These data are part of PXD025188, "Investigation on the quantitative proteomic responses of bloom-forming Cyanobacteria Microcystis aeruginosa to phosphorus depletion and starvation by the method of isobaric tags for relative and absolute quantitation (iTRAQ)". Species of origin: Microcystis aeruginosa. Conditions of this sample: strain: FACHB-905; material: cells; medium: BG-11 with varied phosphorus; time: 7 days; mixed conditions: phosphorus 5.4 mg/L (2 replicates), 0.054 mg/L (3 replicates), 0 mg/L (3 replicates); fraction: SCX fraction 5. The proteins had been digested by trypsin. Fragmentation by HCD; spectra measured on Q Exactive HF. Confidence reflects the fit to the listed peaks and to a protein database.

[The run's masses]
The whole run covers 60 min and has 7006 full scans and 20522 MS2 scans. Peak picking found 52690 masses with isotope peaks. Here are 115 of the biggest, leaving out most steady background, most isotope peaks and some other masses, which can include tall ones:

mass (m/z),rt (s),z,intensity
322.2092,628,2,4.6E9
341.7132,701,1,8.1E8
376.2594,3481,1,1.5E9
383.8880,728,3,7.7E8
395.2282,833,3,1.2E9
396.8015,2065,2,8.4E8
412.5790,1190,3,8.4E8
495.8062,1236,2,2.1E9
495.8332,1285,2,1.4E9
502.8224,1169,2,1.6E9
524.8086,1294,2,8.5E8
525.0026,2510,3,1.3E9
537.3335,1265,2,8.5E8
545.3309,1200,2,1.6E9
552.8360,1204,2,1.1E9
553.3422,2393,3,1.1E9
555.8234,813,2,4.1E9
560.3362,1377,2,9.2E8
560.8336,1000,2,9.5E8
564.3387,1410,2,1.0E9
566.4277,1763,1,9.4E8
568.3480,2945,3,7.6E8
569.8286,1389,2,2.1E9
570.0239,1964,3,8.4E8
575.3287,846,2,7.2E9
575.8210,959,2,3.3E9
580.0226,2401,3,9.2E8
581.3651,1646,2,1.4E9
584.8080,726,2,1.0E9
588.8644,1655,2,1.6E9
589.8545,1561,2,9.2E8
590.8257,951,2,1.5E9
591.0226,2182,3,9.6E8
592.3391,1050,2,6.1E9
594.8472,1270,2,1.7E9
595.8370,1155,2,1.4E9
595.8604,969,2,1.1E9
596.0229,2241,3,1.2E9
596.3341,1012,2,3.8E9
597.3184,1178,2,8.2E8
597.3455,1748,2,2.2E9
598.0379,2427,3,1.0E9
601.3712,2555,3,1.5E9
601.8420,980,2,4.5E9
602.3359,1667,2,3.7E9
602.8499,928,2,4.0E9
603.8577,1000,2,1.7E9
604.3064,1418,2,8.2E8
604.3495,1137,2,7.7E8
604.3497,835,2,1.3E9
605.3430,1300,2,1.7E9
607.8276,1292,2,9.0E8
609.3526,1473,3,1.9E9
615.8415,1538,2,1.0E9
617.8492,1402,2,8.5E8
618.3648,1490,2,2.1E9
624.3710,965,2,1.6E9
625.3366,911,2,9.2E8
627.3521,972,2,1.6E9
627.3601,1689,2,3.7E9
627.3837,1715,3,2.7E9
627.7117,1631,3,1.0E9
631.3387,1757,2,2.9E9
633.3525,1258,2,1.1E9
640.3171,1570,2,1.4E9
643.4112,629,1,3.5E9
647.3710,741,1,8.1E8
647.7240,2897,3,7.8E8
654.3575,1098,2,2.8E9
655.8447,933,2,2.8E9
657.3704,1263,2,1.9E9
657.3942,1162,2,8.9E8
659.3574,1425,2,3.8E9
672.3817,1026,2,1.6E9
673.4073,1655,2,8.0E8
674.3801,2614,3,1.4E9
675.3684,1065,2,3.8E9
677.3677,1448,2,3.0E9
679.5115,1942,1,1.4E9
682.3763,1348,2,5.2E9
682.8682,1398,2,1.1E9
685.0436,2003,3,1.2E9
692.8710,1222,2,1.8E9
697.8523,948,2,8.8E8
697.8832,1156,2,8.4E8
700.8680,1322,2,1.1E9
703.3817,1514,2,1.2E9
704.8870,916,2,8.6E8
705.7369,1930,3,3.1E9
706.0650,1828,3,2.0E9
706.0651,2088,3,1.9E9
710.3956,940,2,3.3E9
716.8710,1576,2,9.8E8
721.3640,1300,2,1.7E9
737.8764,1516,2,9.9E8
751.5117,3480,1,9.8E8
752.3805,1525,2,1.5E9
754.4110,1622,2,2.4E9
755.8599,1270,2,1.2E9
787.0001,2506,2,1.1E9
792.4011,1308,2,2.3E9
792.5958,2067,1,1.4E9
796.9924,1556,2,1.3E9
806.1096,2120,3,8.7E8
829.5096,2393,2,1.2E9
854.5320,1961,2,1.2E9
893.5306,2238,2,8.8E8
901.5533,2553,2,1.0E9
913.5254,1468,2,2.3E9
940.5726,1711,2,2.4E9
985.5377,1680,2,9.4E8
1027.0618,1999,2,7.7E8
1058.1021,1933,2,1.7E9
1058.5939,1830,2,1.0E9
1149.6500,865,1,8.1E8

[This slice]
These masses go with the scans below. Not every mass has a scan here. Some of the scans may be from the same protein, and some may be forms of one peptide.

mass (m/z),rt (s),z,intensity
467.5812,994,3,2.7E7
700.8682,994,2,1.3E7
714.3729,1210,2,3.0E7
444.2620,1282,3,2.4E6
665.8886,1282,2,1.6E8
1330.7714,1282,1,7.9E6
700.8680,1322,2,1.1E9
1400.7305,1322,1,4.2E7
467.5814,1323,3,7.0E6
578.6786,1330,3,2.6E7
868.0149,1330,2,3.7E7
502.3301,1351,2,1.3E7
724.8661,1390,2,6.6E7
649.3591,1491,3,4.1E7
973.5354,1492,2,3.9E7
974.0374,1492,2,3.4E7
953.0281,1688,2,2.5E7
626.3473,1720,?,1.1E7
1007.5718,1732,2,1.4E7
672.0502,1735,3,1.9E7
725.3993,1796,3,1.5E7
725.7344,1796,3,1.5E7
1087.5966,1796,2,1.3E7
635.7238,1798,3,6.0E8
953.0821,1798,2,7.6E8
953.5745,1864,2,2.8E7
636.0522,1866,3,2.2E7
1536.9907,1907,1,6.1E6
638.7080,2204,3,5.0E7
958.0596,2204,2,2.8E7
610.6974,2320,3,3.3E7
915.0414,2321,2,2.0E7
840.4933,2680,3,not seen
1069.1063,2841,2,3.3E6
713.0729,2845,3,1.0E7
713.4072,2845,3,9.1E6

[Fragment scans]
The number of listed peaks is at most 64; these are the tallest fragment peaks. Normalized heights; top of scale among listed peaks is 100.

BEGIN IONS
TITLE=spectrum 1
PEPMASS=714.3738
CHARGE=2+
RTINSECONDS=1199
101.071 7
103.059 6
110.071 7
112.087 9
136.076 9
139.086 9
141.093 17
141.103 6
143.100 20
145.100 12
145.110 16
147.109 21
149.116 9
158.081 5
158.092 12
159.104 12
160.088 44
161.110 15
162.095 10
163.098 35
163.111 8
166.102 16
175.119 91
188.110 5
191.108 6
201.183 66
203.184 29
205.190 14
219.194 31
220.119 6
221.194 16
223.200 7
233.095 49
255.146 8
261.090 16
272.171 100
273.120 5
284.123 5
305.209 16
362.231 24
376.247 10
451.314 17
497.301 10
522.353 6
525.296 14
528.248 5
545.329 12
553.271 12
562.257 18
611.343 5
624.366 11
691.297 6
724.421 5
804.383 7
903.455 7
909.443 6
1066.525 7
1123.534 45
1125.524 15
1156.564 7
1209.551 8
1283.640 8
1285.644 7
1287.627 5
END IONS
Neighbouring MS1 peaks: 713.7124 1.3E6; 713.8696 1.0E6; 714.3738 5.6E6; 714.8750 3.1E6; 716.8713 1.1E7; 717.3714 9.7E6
Proposed sequence: (itraq8)-GYVLESGQDR 0.99
Peaks accounted for: 175.119 y1+ | 362.231 b1+ | 562.257 y5+ | 525.296 b2+ | 158.092 y1-NH3+ | 624.366 b3+ | 497.301 a2+ | 136.076 Imm-Y | 112.087 Imm-R-NH3 | 903.455 y8+ | 101.071 Imm-Q | 804.383 y7+ | 1066.525 y9+ | 691.297 y6+ | 273.120 y2-NH3+

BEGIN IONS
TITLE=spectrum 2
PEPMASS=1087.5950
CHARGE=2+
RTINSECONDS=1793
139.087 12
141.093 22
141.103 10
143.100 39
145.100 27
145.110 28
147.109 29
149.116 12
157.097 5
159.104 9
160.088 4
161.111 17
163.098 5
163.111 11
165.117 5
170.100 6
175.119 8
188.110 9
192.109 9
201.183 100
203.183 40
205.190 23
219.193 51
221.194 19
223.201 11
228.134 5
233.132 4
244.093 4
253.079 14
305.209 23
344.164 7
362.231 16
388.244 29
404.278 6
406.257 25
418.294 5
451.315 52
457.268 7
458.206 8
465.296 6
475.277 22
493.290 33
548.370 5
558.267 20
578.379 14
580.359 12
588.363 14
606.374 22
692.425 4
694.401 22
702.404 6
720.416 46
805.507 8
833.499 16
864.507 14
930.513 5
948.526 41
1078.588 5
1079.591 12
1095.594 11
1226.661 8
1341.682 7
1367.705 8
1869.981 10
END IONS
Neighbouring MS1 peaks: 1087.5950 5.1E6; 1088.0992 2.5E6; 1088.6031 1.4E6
Proposed sequence: (itraq8)-TSINIDFSQGINEK(itraq8) 0.99
Peaks accounted for: 451.315 y1+ | 720.416 b4+ | 948.526 b6+ | 493.290 b2+ | 406.257 b1+ | 305.209 intact tag | 475.277 b2-H2O+ | 694.401 y3+ | 606.374 b3+ | 833.499 b5+ | 588.363 b3-H2O+ | 578.379 a3+ | 864.507 y5+ | 1079.591 y7+ | 580.359 y2+ | 1095.594 b7+ | 805.507 a5+ | 1226.661 y8+ | 1367.705 b10+ | 1341.682 y9+ | 465.296 a2+ | 702.404 b4-H2O+ | 1078.588 precursor-H2O++ | 930.513 b6-H2O+ | 692.425 a4+

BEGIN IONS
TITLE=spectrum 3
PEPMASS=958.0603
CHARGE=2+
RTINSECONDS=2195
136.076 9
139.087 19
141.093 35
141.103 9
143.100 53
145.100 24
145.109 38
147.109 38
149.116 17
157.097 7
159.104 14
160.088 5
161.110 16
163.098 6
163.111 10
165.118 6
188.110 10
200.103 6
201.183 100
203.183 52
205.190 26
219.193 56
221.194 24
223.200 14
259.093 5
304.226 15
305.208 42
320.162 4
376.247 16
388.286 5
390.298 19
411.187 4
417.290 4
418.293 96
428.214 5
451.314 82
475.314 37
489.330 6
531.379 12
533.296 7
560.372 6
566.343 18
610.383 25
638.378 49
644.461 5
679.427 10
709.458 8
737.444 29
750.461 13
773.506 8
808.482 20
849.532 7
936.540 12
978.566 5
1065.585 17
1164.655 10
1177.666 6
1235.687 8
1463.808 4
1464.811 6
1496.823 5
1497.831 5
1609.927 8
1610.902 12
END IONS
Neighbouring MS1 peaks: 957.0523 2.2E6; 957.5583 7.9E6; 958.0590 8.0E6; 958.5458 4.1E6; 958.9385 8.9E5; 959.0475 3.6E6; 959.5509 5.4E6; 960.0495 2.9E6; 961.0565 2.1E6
Proposed sequence: (itraq8)-LGYVAQEVALDK(itraq8) selected as M+1 0.99
Peaks accounted for: 418.293 b1+ | 451.314 y1+ | 638.378 b3+ | 305.208 intact tag | 475.314 b2+ | 737.444 b4+ | 610.383 a3+ | 808.482 b5+ | 390.298 a1+ | 566.343 y2+ | 1065.585 b7+ | 750.461 y4+ | 936.540 b6+ | 679.427 y3+ | 1164.655 b8+ | 136.076 Imm-Y | 1235.687 b9+ | 849.532 y5+ | 1464.811 b11+ iso1 | 1177.666 y8+ | 1497.831 y11+ iso1 | 1496.823 y11+ | 428.214 int. VAQE | 978.566 y6+ | 1463.808 b11+

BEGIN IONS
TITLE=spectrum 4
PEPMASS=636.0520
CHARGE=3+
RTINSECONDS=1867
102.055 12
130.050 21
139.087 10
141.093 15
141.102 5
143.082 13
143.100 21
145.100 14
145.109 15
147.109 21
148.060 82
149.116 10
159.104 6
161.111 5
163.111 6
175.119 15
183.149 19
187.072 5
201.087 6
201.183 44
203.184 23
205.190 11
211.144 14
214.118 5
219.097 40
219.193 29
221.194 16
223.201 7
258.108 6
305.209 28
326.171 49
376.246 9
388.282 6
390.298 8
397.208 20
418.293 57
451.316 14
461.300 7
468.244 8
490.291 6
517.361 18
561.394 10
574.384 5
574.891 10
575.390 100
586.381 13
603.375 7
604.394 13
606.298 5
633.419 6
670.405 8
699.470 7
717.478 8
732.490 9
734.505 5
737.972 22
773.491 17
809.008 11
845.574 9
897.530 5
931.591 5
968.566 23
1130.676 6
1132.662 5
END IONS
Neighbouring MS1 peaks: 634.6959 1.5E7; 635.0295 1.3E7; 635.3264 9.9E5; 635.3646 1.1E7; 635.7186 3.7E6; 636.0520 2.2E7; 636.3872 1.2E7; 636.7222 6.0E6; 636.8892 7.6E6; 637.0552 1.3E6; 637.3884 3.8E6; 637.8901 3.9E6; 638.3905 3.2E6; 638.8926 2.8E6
Proposed sequence: (itraq8)-IVSIK(itraq8)PLN(deam)AAAAQ(deam) 0.95
Peaks accounted for: 575.390 b5++ | 148.060 y1+ | 418.293 b1+ | 326.171 int. PLN(deam) | 219.097 y2+ | 305.209 intact tag | 737.972 b8++ | 130.050 y1-H2O+ | 397.208 int. PLN(deam)A | 517.361 b2+ | 773.491 b9++ | 604.394 b3+ | 586.381 b3-H2O+ | 809.008 b10++ | 732.490 int. VSIK(itraq8) | 390.298 a1+ | 468.244 int. PLN(deam)AA | 717.478 b4+ | 699.470 b4-H2O+ | 201.087 y2-H2O+ | 633.419 int. SIK(itraq8) | 258.108 int. N(deam)AA | 214.118 int. AAA

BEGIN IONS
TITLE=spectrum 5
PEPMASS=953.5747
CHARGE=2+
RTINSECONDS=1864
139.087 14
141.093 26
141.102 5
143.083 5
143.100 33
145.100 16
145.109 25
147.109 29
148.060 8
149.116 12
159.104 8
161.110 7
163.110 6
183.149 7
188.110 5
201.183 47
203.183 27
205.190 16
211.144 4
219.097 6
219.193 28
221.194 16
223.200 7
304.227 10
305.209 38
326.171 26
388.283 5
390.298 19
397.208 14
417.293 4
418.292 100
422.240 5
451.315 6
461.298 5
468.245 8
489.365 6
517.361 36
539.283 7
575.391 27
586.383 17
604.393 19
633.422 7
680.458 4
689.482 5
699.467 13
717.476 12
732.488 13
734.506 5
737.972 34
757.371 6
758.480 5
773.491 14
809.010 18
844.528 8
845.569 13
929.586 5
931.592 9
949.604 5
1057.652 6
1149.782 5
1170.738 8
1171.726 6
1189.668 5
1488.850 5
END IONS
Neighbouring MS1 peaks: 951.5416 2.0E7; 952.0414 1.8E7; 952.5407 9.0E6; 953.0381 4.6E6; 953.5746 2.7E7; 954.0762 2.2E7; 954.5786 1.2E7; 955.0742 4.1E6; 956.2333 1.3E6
The same neutral mass as scan 4, in a different charge state and at about the same time. The peaks in common include scan 4's b2+, b3+, b4+, b8++, b9++, b10++, y1+ and y2+.
Proposed sequence: (itraq8)-IVSIK(itraq8)PLN(deam)AAAAQ(deam) 0.99
Peaks accounted for: 418.292 b1+ | 305.209 intact tag | 517.361 b2+ | 737.972 b8++ | 326.171 int. PLN(deam) | 604.393 b3+ | 390.298 a1+ | 809.010 b10++ | 586.383 b3-H2O+ | 773.491 b9++ | 397.208 int. PLN(deam)A | 699.467 b4-H2O+ | 732.488 int. VSIK(itraq8) | 717.476 b4+ | 844.528 b11++ | 468.245 int. PLN(deam)AA | 148.060 y1+ | 539.283 int. PLN(deam)AAA | 633.422 int. SIK(itraq8) | 489.365 a2+ | 757.371 y8+ | 219.097 y2+ | 1189.668 y9+ | 1149.782 b5+ | 689.482 a4+ | 1488.850 y12+ | 680.458 b7++

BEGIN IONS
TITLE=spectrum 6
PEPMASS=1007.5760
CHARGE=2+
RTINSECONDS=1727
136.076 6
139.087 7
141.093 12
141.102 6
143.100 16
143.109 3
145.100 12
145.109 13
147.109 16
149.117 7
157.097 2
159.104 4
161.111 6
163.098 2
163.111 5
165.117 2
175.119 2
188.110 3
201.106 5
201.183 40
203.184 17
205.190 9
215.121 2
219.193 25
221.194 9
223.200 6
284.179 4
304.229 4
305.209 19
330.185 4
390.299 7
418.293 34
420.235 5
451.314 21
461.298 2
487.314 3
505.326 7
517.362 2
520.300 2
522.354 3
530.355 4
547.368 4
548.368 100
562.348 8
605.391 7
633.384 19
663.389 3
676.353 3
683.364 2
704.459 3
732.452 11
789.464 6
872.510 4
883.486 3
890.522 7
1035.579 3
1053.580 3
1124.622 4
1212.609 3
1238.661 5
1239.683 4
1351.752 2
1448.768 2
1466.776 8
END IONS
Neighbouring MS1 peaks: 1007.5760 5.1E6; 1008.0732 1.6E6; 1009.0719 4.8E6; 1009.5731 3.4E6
Proposed sequence: (itraq8)-ISGAVGTYANIDPK(itraq8) 0.99
Peaks accounted for: 548.368 y2+ | 418.293 b1+ | 451.314 y1+ | 633.384 b4+ | 305.209 intact tag | 732.452 b5+ | 1466.776 b12+ | 562.348 b3+ | 890.522 b7+ | 505.326 b2+ | 390.299 a1+ | 605.391 a4+ | 789.464 b6+ | 136.076 Imm-Y | 1238.661 b10+ | 1124.622 b9+ | 872.510 b7-H2O+ | 530.355 y2-H2O+ | 487.314 b2-H2O+ | 1053.580 b8+ | 704.459 a5+ | 663.389 y3+ | 1035.579 b8-H2O+ | 1351.752 b11+ | 1448.768 b12-H2O+ | 157.097 int. VG

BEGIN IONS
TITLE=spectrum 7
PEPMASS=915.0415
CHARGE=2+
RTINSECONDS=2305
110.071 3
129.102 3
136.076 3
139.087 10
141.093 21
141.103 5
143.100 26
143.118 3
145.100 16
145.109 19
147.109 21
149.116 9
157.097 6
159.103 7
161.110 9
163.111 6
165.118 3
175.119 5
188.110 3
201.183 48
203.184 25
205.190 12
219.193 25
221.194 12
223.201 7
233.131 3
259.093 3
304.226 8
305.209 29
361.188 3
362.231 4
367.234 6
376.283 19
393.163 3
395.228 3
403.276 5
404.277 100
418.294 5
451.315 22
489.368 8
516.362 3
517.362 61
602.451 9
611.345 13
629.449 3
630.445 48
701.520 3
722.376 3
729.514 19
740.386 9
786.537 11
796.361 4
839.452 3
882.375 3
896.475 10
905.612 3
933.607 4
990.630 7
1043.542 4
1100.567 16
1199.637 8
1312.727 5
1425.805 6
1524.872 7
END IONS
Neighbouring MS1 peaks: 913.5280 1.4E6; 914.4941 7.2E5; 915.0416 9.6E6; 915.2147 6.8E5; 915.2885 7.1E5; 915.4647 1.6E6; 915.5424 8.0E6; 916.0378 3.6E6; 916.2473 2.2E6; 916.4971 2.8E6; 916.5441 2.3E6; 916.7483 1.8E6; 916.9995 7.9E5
Proposed sequence: (itraq8)-VLLVGFGVEC(cam)K(itraq8) 0.99
Peaks accounted for: 404.277 b1+ | 517.362 b2+ | 630.445 b3+ | 305.209 intact tag | 451.315 y1+ | 729.514 b4+ | 376.283 a1+ | 1100.567 y7+ | 611.345 y2+ | 786.537 b5+ | 896.475 y5+ | 602.451 a3+ | 740.386 y3+ | 489.368 a2+ | 1199.637 y8+ | 990.630 b7+ | 1425.805 y10+ | 157.097 int. VG | 1312.727 y9+ | 1043.542 y6+ | 933.607 b6+ | 905.612 a6+ | 701.520 a4+ | 839.452 y4+ | 129.102 int. VG-CO | 722.376 y3-H2O+

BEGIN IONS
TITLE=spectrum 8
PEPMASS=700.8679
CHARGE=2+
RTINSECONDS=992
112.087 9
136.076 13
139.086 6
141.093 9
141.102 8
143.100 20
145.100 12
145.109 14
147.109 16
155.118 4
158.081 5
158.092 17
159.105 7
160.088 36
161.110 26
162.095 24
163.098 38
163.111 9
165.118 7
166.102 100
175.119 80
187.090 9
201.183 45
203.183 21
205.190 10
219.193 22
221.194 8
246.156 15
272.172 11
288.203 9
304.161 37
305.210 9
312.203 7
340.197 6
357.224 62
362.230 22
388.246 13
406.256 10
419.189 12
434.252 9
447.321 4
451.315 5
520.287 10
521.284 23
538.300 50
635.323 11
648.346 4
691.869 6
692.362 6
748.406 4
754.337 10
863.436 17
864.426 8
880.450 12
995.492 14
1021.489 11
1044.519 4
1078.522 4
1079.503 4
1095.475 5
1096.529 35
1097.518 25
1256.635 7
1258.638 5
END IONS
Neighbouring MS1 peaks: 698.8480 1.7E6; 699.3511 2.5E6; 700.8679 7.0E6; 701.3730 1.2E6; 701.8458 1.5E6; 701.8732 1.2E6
Proposed sequence: (itraq8)-TDNLDYSIR 0.99
Peaks accounted for: 175.119 y1+ | 357.224 y3-H2O+ | 538.300 y4+ | 1096.529 b7-NH3+ | 521.284 b2+ | 863.436 b5+ | 158.092 y1-NH3+ | 995.492 y8+ | 136.076 Imm-Y | 880.450 y7+ | 635.323 b3+ | 520.287 y4-H2O+ | 406.256 b1+ | 112.087 Imm-R-NH3 | 305.210 intact tag | 288.203 y2+ | 692.362 precursor-NH3++ | 691.869 precursor-H2O++ | 748.406 b4+

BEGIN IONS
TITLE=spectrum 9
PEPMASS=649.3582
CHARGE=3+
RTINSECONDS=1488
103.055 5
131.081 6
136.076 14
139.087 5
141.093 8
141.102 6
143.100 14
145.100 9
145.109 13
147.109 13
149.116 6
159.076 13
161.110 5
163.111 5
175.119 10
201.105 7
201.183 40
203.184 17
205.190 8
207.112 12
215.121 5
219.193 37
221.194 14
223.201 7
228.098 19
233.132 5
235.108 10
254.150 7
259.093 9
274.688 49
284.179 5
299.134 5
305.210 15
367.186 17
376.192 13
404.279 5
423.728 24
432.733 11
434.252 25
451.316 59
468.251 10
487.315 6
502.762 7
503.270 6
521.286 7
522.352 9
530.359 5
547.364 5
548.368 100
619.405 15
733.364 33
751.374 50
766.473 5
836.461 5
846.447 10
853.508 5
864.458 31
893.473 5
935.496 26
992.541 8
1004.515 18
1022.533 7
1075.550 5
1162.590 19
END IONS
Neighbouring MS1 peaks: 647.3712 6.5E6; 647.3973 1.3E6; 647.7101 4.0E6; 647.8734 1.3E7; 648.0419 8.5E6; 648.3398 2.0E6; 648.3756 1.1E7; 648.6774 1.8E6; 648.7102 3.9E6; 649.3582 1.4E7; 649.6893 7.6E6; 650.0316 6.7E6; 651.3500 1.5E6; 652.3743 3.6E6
Proposed sequence: (itraq8)-ESETLASASFAPK(itraq8) 0.99
Peaks accounted for: 548.368 y2+ | 451.316 y1+ | 751.374 b4+ | 274.688 y2++ | 733.364 b4-H2O+ | 864.458 b5+ | 935.496 b6+ | 434.252 b1+ | 1162.590 b9-H2O+ | 1004.515 b7-H2O+ | 619.405 y3+ | 305.210 intact tag | 159.076 int. AS | 207.112 int. SF-CO | 846.447 b5-H2O+ | 235.108 int. SF | 521.286 b2+ | 1022.533 b7+ | 503.270 b2-H2O+ | 131.081 int. AS-CO | 853.508 y5+ | 836.461 a5+ | 1075.550 b8-H2O+ | 530.359 y2-H2O+ | 766.473 y4+

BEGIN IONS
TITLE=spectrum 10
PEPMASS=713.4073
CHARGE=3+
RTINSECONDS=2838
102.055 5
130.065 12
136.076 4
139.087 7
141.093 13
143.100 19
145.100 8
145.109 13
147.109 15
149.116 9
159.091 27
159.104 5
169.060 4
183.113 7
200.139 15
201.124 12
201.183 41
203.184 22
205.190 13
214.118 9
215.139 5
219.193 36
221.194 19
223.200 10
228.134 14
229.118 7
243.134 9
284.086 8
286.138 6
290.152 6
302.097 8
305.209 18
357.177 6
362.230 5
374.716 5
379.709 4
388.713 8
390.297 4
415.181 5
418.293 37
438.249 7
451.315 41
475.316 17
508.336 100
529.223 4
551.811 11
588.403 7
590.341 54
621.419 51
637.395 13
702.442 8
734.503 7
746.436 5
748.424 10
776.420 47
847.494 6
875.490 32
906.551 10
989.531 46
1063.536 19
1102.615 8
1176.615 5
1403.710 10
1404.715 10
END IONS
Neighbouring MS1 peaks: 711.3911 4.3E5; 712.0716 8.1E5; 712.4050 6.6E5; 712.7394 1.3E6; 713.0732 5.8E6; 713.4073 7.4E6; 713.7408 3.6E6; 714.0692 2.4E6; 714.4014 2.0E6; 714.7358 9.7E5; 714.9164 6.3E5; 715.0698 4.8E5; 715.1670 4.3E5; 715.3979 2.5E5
Proposed sequence: (itraq8)-LGDWVNLEGDILGK(itraq8) selected as M+1 0.99
Peaks accounted for: 508.336 y2+ | 590.341 b3+ | 621.419 y3+ | 776.420 b4+ | 989.531 b6+ | 451.315 y1+ | 418.293 b1+ | 875.490 b5+ | 159.091 Imm-W | 305.209 intact tag | 475.316 b2+ | 200.139 int. NL-CO | 228.134 int. NL | 201.124 int. DI-CO | 1404.715 b10+ iso1 | 906.551 y6+ | 748.424 a4+ | 1403.710 b10+ | 243.134 int. LE | 214.118 int. VN | 302.097 int. EGD | 284.086 int. EGD-H2O | 1102.615 b7+ | 229.118 int. DI | 734.503 y4+ | 357.177 int. NLE | 286.138 int. GDI | 847.494 a5+ | 415.181 int. LEGD | 102.055 Imm-E | 215.139 int. LE-CO | 390.297 a1+

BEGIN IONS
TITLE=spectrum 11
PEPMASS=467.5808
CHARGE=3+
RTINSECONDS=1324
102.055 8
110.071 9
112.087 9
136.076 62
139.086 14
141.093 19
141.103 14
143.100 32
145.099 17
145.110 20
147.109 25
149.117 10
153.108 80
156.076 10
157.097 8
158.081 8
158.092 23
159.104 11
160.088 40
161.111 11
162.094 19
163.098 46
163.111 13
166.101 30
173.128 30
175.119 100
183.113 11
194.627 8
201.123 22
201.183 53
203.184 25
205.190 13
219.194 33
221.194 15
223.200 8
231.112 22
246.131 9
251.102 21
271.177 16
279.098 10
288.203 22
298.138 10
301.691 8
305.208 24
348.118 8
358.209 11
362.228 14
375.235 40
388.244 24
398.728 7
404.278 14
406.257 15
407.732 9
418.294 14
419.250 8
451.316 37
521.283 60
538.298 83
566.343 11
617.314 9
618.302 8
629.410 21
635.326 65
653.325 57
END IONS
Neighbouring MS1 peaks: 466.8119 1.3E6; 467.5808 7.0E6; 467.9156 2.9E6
The same neutral mass as scan 8, in a different charge state, but 6 min later. Shared peaks include that scan's b1+, b2+, b3+, y1+, y2+ and y4+.
Proposed sequence: (itraq8)-TDNLDYSIR 0.99
Peaks accounted for: 175.119 y1+ | 538.298 y4+ | 635.326 b3+ | 136.076 Imm-Y | 521.283 b2+ | 653.325 y5+ | 375.235 y3+ | 158.092 y1-NH3+ | 288.203 y2+ | 271.177 y2-NH3+ | 406.257 b1+ | 358.209 y3-NH3+ | 112.087 Imm-R-NH3 | 617.314 b3-H2O+ | 618.302 b3-NH3+

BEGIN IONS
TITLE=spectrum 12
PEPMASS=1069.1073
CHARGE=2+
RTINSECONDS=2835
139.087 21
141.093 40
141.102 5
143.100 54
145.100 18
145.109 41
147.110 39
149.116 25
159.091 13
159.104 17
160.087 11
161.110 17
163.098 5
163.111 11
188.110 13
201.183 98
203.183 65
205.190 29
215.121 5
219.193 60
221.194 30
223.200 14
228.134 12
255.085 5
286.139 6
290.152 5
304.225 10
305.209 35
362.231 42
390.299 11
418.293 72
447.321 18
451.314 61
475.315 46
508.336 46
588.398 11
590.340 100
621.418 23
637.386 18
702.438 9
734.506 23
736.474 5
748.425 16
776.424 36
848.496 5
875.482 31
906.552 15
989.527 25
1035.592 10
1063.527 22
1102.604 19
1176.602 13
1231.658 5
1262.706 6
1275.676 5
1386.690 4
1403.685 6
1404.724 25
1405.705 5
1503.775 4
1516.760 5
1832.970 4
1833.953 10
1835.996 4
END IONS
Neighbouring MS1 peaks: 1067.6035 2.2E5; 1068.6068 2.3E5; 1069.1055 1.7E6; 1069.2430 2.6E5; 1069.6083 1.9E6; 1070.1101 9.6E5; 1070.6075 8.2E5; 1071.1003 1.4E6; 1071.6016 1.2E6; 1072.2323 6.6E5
Proposed sequence: (itraq8)-LGDWVNLEGDILGK(itraq8) 0.99
Peaks accounted for: 590.340 b3+ | 418.293 b1+ | 451.314 y1+ | 475.315 b2+ | 508.336 y2+ | 776.424 b4+ | 305.209 intact tag | 875.482 b5+ | 989.527 b6+ | 621.418 y3+ | 734.506 y4+ | 1102.604 b7+ | 447.321 a2+ | 748.425 a4+ | 906.552 y6+ | 159.091 Imm-W | 390.299 a1+ | 1035.592 y7+ | 286.139 int. GDI | 1403.685 b10+ | 1262.706 y9+ | 1231.658 b8+ | 1516.760 b11+ | 1386.690 b10-NH3+

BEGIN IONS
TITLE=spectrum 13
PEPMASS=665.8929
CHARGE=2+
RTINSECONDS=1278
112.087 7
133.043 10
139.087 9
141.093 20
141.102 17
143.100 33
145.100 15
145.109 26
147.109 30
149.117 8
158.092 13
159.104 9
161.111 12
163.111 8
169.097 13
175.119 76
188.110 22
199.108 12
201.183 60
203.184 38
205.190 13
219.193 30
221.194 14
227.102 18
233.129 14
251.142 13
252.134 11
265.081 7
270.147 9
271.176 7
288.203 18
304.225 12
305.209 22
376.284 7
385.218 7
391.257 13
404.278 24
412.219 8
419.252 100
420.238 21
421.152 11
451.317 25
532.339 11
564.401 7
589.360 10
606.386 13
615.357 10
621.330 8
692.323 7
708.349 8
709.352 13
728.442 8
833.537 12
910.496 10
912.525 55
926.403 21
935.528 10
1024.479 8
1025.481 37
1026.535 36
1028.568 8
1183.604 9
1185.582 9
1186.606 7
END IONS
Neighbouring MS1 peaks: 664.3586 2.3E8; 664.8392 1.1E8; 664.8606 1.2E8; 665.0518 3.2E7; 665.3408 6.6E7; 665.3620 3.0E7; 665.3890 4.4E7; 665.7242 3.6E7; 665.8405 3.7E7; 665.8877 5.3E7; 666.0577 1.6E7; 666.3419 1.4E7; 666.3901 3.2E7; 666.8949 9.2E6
Proposed sequence: (itraq8)-NPSINVNIR 0.90
Peaks accounted for: 419.252 b1+ | 175.119 y1+ | 912.525 y8+ | 288.203 y2+ | 158.092 y1-NH3+ | 391.257 a1+ | 615.357 y5+ | 412.219 int. PSIN | 728.442 y6+ | 385.218 y3-NH3+ | 112.087 Imm-R-NH3 | 271.176 y2-NH3+

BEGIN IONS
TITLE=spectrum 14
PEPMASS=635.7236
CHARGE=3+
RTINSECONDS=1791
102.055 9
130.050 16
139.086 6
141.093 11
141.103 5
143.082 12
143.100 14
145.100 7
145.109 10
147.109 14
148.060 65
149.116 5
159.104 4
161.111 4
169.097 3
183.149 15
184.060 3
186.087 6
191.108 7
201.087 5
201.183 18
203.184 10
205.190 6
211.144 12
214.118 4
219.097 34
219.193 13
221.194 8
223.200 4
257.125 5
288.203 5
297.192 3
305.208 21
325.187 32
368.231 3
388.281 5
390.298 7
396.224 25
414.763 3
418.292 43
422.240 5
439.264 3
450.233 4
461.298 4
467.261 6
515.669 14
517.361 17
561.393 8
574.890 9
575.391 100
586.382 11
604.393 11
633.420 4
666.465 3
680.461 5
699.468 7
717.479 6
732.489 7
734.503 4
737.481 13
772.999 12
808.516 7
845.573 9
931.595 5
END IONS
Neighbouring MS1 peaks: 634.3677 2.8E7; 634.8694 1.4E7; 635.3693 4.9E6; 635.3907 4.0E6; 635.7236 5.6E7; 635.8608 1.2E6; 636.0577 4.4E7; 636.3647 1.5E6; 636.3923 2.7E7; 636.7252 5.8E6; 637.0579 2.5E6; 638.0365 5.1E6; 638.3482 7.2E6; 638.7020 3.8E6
Against scan 4, this peptide measures about 0.99 Da lighter. The peaks in common include scan 4's b1+, b2+, b3+, b4+, b5++, y1+ and y2+. Shifted by that mass, divided by the ion's charge: scan 4's b8++ to 737.481, b9++ to 772.999, b10++ to 808.516.
Proposed sequence: (itraq8)-IVSIK(itraq8)PLNAAAAQ(deam) 0.99
Peaks accounted for: 575.391 b5++ | 148.060 y1+ | 418.292 b1+ | 219.097 y2+ | 325.187 int. PLN | 396.224 int. PLNA | 305.208 intact tag | 517.361 b2+ | 130.050 y1-H2O+ | 183.149 int. PL-CO | 737.481 b8++ | 211.144 int. PL | 143.082 int. AA | 772.999 b9++ | 586.382 b3-H2O+ | 604.393 b3+ | 732.489 int. VSIK(itraq8) | 699.468 b4-H2O+ | 808.516 b10++ | 390.298 a1+ | 186.087 int. NA | 717.479 b4+ | 467.261 int. PLNAA | 680.461 b7++ | 257.125 int. NAA | 201.087 y2-H2O+ | 214.118 int. AAA | 633.420 int. SIK(itraq8)

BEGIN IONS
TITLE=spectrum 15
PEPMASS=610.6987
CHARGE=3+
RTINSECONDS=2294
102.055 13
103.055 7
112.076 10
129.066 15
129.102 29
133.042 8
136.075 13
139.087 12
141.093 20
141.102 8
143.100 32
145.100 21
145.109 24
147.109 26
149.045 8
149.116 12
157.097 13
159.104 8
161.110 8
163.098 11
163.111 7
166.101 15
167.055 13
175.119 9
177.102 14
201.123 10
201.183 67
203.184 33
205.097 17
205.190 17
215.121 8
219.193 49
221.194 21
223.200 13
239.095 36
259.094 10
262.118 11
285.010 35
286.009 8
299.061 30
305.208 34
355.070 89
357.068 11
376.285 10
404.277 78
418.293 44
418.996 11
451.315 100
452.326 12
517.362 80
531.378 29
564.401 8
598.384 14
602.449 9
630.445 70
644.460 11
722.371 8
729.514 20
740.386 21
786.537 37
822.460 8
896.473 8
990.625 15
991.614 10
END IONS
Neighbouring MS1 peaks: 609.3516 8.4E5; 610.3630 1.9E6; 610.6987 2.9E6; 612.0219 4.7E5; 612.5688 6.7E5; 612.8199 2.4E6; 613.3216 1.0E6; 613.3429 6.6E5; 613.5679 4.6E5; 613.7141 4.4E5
Proposed sequence: (itraq8)-VLLVGFGVEC(cam)K(itraq8) selected as M+1 0.99
Peaks accounted for: 451.315 y1+ | 517.362 b2+ | 404.277 b1+ | 630.445 b3+ | 786.537 b5+ | 305.208 intact tag | 740.386 y3+ | 729.514 b4+ | 990.625 b7+ | 102.055 Imm-E | 262.118 int. GFG | 376.285 a1+ | 602.449 a3+ | 722.371 y3-H2O+ | 133.042 Imm-C(cam) | 896.473 y5+

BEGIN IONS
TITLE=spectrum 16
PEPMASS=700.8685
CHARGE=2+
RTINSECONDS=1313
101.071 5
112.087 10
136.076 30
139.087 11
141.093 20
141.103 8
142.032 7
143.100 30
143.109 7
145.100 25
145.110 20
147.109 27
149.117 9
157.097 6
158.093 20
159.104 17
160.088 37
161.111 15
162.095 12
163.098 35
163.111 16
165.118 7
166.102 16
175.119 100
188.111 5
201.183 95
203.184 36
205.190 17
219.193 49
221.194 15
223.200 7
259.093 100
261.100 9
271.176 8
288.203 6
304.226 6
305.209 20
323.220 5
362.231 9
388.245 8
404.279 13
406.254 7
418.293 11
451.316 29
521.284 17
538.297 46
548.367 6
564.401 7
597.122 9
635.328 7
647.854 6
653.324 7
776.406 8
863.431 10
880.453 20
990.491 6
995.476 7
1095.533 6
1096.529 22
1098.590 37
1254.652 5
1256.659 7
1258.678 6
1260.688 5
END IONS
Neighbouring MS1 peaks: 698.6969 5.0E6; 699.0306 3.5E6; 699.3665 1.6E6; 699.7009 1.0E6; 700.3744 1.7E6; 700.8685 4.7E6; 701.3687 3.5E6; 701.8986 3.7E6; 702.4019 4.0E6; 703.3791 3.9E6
Same precursor as scan 8, but 5 min later. Recurring here: scan 8's b2+, b3+, b5+, y1+, y2+, y4+, y7+ and y8+.
Proposed sequence: (itraq8)-TDNLDYSIR 0.99
Peaks accounted for: 175.119 y1+ | 538.297 y4+ | 136.076 Imm-Y | 1096.529 b7-NH3+ | 158.093 y1-NH3+ | 880.453 y7+ | 521.284 b2+ | 863.431 b5+ | 112.087 Imm-R-NH3 | 271.176 y2-NH3+ | 406.254 b1+ | 653.324 y5+ | 635.328 b3+ | 995.476 y8+ | 1095.533 b7-H2O+ | 288.203 y2+

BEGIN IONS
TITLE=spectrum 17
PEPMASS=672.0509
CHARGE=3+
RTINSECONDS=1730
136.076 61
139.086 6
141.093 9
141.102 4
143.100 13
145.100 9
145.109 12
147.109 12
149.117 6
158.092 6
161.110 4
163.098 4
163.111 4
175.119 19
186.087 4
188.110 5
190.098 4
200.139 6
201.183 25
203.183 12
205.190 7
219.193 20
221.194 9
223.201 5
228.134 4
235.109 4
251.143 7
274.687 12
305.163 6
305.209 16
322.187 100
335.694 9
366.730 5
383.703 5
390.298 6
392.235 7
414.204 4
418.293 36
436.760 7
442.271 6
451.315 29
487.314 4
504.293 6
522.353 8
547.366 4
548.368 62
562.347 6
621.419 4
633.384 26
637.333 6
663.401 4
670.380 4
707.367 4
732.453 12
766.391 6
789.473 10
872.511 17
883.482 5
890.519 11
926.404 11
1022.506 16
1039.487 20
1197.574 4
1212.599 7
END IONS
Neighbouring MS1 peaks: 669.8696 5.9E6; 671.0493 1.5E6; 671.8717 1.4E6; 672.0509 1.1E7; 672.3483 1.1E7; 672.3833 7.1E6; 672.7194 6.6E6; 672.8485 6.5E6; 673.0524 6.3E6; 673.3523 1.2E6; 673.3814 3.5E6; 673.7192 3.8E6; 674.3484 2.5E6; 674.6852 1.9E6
Same neutral mass as scan 6, in a different charge state and at about the same time. Recurring here: that scan's b3+, b4+, b5+, b6+, b7+, y1+, y2+ and y3+.
Proposed sequence: (itraq8)-ISGAVGTYANIDPK(itraq8) 0.99
Peaks accounted for: 548.368 y2+ | 136.076 Imm-Y | 418.293 b1+ | 451.315 y1+ | 633.384 b4+ | 872.511 b7-H2O+ | 305.209 intact tag | 274.687 y2++ | 732.453 b5+ | 890.519 b7+ | 789.473 b6+ | 436.760 y5-H2O++ | 390.298 a1+ | 562.347 b3+ | 663.401 y3+ | 487.314 b2-H2O+ | 228.134 int. GAV

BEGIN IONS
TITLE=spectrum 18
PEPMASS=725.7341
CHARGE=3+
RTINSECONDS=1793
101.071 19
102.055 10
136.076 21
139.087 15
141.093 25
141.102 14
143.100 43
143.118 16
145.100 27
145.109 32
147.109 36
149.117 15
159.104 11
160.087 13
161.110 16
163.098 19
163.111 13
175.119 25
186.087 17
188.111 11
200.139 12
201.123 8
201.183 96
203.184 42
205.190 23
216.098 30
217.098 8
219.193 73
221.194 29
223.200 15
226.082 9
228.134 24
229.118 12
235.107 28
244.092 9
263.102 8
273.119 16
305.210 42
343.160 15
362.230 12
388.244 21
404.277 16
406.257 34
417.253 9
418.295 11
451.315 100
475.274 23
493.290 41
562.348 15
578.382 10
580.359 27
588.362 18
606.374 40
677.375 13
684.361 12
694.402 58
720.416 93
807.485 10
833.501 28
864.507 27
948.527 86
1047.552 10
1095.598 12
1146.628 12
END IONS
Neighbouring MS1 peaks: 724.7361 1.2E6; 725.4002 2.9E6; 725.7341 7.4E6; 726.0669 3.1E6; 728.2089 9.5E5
Proposed sequence: (itraq8)-TSINIDFSQGINEK(itraq8) selected as M+1 0.99
Peaks accounted for: 451.315 y1+ | 720.416 b4+ | 948.527 b6+ | 694.402 y3+ | 305.210 intact tag | 493.290 b2+ | 606.374 b3+ | 406.257 b1+ | 833.501 b5+ | 580.359 y2+ | 864.507 y5+ | 101.071 Imm-Q | 588.362 b3-H2O+ | 273.119 int. SQG | 562.348 y2-H2O+ | 343.160 int. NID | 677.375 y3-NH3+ | 1095.598 b7+ | 578.382 a3+ | 807.485 y4+ | 102.055 Imm-E

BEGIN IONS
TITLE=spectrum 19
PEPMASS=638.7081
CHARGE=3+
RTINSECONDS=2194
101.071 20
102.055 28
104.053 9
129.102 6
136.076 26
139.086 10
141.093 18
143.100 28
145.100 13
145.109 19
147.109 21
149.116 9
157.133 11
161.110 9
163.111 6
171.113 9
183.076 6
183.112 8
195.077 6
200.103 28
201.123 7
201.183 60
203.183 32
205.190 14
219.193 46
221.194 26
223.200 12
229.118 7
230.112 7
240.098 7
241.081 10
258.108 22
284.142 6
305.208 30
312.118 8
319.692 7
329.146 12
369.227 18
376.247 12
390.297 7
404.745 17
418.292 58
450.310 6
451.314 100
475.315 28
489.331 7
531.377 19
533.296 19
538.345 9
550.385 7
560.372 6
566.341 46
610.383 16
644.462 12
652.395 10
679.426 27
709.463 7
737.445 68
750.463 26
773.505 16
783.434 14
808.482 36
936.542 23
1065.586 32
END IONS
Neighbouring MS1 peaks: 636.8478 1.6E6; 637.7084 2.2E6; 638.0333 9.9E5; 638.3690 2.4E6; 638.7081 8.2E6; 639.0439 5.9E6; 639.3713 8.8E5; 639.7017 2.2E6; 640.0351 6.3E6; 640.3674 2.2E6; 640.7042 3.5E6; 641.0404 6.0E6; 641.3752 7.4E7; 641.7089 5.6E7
Proposed sequence: (itraq8)-LGYVAQEVALDK(itraq8) 0.99
Peaks accounted for: 451.314 y1+ | 737.445 b4+ | 418.292 b1+ | 566.341 y2+ | 808.482 b5+ | 1065.586 b7+ | 305.208 intact tag | 102.055 Imm-E | 475.315 b2+ | 679.426 y3+ | 136.076 Imm-Y | 750.463 y4+ | 936.542 b6+ | 101.071 Imm-Q | 610.383 a3+ | 329.146 int. AQE | 390.297 a1+

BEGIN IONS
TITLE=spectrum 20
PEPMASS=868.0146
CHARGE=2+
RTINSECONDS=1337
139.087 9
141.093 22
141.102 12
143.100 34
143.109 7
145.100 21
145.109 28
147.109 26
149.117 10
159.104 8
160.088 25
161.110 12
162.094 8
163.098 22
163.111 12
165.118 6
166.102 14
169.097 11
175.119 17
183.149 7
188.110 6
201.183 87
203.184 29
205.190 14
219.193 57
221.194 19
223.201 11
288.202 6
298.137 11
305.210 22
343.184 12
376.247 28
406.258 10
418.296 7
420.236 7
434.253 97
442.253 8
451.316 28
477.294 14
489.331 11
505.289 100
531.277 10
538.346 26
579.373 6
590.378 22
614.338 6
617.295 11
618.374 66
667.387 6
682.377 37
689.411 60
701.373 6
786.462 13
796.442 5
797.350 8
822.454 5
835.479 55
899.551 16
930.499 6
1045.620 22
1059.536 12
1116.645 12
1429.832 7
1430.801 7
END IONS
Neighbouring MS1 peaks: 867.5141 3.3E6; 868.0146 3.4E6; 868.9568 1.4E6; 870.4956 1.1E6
Proposed sequence: (itraq8)-EAIAPIPAESK(itraq8) selected as M+1 0.99
Peaks accounted for: 505.289 b2+ | 434.253 b1+ | 618.374 b3+ | 689.411 b4+ | 835.479 y5+ | 451.316 y1+ | 538.346 y2+ | 590.378 a3+ | 1045.620 y7+ | 305.210 intact tag | 899.551 b6+ | 477.294 a2+ | 786.462 b5+ | 141.102 int. AP-CO | 1116.645 y8+ | 298.137 int. PAE | 169.097 int. AP | 406.258 a1+ | 667.387 y3+

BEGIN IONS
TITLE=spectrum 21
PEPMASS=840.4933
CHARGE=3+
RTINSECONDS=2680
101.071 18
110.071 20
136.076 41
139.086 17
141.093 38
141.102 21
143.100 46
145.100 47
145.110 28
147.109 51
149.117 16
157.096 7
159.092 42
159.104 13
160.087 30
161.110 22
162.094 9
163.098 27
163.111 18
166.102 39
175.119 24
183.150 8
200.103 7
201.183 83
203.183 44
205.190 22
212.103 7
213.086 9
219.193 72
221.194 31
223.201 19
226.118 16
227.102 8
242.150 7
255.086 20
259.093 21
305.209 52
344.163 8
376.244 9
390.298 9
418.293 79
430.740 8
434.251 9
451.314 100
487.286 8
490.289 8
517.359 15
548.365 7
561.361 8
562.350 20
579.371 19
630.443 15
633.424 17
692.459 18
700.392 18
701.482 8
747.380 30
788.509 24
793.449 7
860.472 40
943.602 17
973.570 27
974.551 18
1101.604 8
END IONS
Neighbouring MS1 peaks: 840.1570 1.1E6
Proposed sequence: (itraq8)-GQEQLIQANLWQLIQK(itraq8) selected as M+1 0.98
Peaks accounted for: 451.314 y1+ | 305.209 intact tag | 159.092 Imm-W | 860.472 b5+ | 747.380 b4+ | 973.570 b6+ | 788.509 y4-NH3+ | 562.350 y2-NH3+ | 579.371 y2+ | 101.071 Imm-Q | 692.459 y3+ | 561.361 y2-H2O+ | 1101.604 b7+ | 490.289 b2+

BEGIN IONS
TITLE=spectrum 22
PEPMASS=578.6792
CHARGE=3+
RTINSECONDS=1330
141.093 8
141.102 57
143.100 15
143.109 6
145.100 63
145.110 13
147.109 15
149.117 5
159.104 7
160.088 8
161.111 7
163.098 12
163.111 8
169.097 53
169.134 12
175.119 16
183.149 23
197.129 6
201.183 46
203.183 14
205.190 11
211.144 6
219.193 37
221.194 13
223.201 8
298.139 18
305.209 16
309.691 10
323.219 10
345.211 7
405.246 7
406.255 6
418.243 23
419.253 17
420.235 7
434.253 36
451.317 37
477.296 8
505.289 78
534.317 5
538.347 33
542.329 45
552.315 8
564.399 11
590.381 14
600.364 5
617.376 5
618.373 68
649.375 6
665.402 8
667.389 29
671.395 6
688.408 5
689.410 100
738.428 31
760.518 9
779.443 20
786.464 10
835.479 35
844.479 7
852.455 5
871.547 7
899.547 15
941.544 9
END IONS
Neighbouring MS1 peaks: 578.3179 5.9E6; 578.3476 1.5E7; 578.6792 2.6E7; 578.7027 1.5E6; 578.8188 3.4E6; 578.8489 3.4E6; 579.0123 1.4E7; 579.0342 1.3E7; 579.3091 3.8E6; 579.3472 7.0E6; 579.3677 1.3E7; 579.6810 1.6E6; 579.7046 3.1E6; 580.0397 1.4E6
Proposed sequence: (itraq8)-EAIAPIPAESK(itraq8) 0.99
Peaks accounted for: 689.410 b4+ | 505.289 b2+ | 618.373 b3+ | 141.102 int. AP-CO | 169.097 int. AP | 451.317 y1+ | 434.253 b1+ | 835.479 y5+ | 538.347 y2+ | 738.428 y4+ | 667.389 y3+ | 183.149 int. PI-CO | 418.243 y5++ | 298.139 int. PAE | 305.209 intact tag | 899.547 b6+ | 590.381 a3+ | 786.464 b5+ | 477.296 a2+ | 871.547 a6+ | 649.375 y3-H2O+ | 671.395 b4-H2O+ | 406.255 a1+ | 211.144 int. PI | 600.364 b3-H2O+

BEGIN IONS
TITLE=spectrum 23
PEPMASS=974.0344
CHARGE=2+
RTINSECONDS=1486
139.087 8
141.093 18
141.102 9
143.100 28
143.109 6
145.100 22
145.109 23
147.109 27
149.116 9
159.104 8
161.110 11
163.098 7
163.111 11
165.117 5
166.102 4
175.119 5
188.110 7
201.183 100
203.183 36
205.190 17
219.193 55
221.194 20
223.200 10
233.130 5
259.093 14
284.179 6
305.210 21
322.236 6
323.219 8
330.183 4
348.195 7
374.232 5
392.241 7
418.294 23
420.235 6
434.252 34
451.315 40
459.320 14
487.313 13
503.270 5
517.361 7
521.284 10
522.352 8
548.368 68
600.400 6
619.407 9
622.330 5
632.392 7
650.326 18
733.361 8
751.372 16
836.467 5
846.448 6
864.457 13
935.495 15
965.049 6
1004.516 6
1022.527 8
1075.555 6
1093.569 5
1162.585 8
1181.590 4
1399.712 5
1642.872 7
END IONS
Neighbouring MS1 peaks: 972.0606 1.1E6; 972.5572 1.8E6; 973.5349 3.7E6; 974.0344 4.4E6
Proposed sequence: (itraq8)-ESETLASASFAPK(itraq8) selected as M+1 0.99
Peaks accounted for: 548.368 y2+ | 451.315 y1+ | 434.252 b1+ | 305.210 intact tag | 650.326 b3+ | 751.372 b4+ | 935.495 b6+ | 864.457 b5+ | 521.284 b2+ | 619.407 y3+ | 733.361 b4-H2O+ | 1022.527 b7+ | 1162.585 b9-H2O+ | 1004.516 b7-H2O+ | 846.448 b5-H2O+ | 1075.555 b8-H2O+ | 1093.569 b8+ | 622.330 a3+ | 503.270 b2-H2O+ | 836.467 y5-NH3+

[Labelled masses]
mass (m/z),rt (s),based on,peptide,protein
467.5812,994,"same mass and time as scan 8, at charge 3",(itraq8)-TDNLDYSIR,cpcD
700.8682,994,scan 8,(itraq8)-TDNLDYSIR,cpcD
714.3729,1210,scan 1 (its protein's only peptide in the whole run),(itraq8)-GYVLESGQDR,Amino acid transport ATP-binding protein (B0JFI0) (rests on one peptide)
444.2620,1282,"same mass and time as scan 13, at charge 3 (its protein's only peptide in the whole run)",(itraq8)-NPSINVNIR,ycf34 (rests on one peptide)
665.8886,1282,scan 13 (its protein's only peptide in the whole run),(itraq8)-NPSINVNIR,ycf34 (rests on one peptide)
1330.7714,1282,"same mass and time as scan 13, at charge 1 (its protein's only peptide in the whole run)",(itraq8)-NPSINVNIR,ycf34 (rests on one peptide)
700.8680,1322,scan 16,(itraq8)-TDNLDYSIR,cpcD
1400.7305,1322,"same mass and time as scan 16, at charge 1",(itraq8)-TDNLDYSIR,cpcD
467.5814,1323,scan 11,(itraq8)-TDNLDYSIR,cpcD
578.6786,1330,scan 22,(itraq8)-EAIAPIPAESK(itraq8),Putative capsule polysaccharide export protein (B0JR94)
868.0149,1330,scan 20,(itraq8)-EAIAPIPAESK(itraq8) selected as M+1,Putative capsule polysaccharide export protein (B0JR94)
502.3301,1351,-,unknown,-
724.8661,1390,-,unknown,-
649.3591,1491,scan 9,(itraq8)-ESETLASASFAPK(itraq8),Putative capsule polysaccharide export protein (B0JR94)
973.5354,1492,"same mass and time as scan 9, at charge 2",(itraq8)-ESETLASASFAPK(itraq8),Putative capsule polysaccharide export protein (B0JR94)
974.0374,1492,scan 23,(itraq8)-ESETLASASFAPK(itraq8) selected as M+1,Putative capsule polysaccharide export protein (B0JR94)
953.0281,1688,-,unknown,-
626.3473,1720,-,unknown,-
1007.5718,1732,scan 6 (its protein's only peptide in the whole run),(itraq8)-ISGAVGTYANIDPK(itraq8),purB (rests on one peptide)
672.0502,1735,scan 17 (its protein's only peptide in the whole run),(itraq8)-ISGAVGTYANIDPK(itraq8),purB (rests on one peptide)
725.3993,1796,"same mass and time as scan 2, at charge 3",(itraq8)-TSINIDFSQGINEK(itraq8),Putative capsule polysaccharide export protein (B0JR94)
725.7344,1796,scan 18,(itraq8)-TSINIDFSQGINEK(itraq8) selected as M+1,Putative capsule polysaccharide export protein (B0JR94)
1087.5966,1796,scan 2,(itraq8)-TSINIDFSQGINEK(itraq8),Putative capsule polysaccharide export protein (B0JR94)
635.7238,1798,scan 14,(itraq8)-IVSIK(itraq8)PLNAAAAQ(deam),cpcD
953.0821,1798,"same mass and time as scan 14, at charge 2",(itraq8)-IVSIK(itraq8)PLNAAAAQ(deam),cpcD
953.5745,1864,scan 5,(itraq8)-IVSIK(itraq8)PLN(deam)AAAAQ(deam),cpcD
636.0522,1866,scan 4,(itraq8)-IVSIK(itraq8)PLN(deam)AAAAQ(deam),cpcD
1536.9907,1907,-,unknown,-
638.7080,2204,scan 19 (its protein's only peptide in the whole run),(itraq8)-LGYVAQEVALDK(itraq8),ABC-transporter ATP-binding protein (B0JUA0) (rests on one peptide)
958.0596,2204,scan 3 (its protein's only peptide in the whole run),(itraq8)-LGYVAQEVALDK(itraq8) selected as M+1,ABC-transporter ATP-binding protein (B0JUA0) (rests on one peptide)
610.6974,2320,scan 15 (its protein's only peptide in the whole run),(itraq8)-VLLVGFGVEC(cam)K(itraq8) selected as M+1,cpcS (rests on one peptide)
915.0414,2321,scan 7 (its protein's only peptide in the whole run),(itraq8)-VLLVGFGVEC(cam)K(itraq8),cpcS (rests on one peptide)
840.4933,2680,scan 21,(itraq8)-GQEQLIQANLWQLIQK(itraq8) selected as M+1,Putative capsule polysaccharide export protein (B0JR94)
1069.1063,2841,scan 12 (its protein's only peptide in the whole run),(itraq8)-LGDWVNLEGDILGK(itraq8),ribC (rests on one peptide)
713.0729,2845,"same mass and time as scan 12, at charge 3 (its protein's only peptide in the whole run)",(itraq8)-LGDWVNLEGDILGK(itraq8),ribC (rests on one peptide)
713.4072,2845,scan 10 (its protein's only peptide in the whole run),(itraq8)-LGDWVNLEGDILGK(itraq8) selected as M+1,ribC (rests on one peptide)

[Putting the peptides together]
- Scans 2, 9, 18, 20, 21, 22 and 23: 4 peptides of Putative capsule polysaccharide export protein (MAE_41410, B0JR94). These scans cover residues 48-58, 189-204, 359-371 and 429-442 of its 489 residues.
- Scans 4, 5, 8, 11, 14 and 16: 2 peptides of Phycobilisome small rod linker polypeptide (cpcD, B0JT34). These scans cover residues 26-34 and 62-74 of its 74 residues.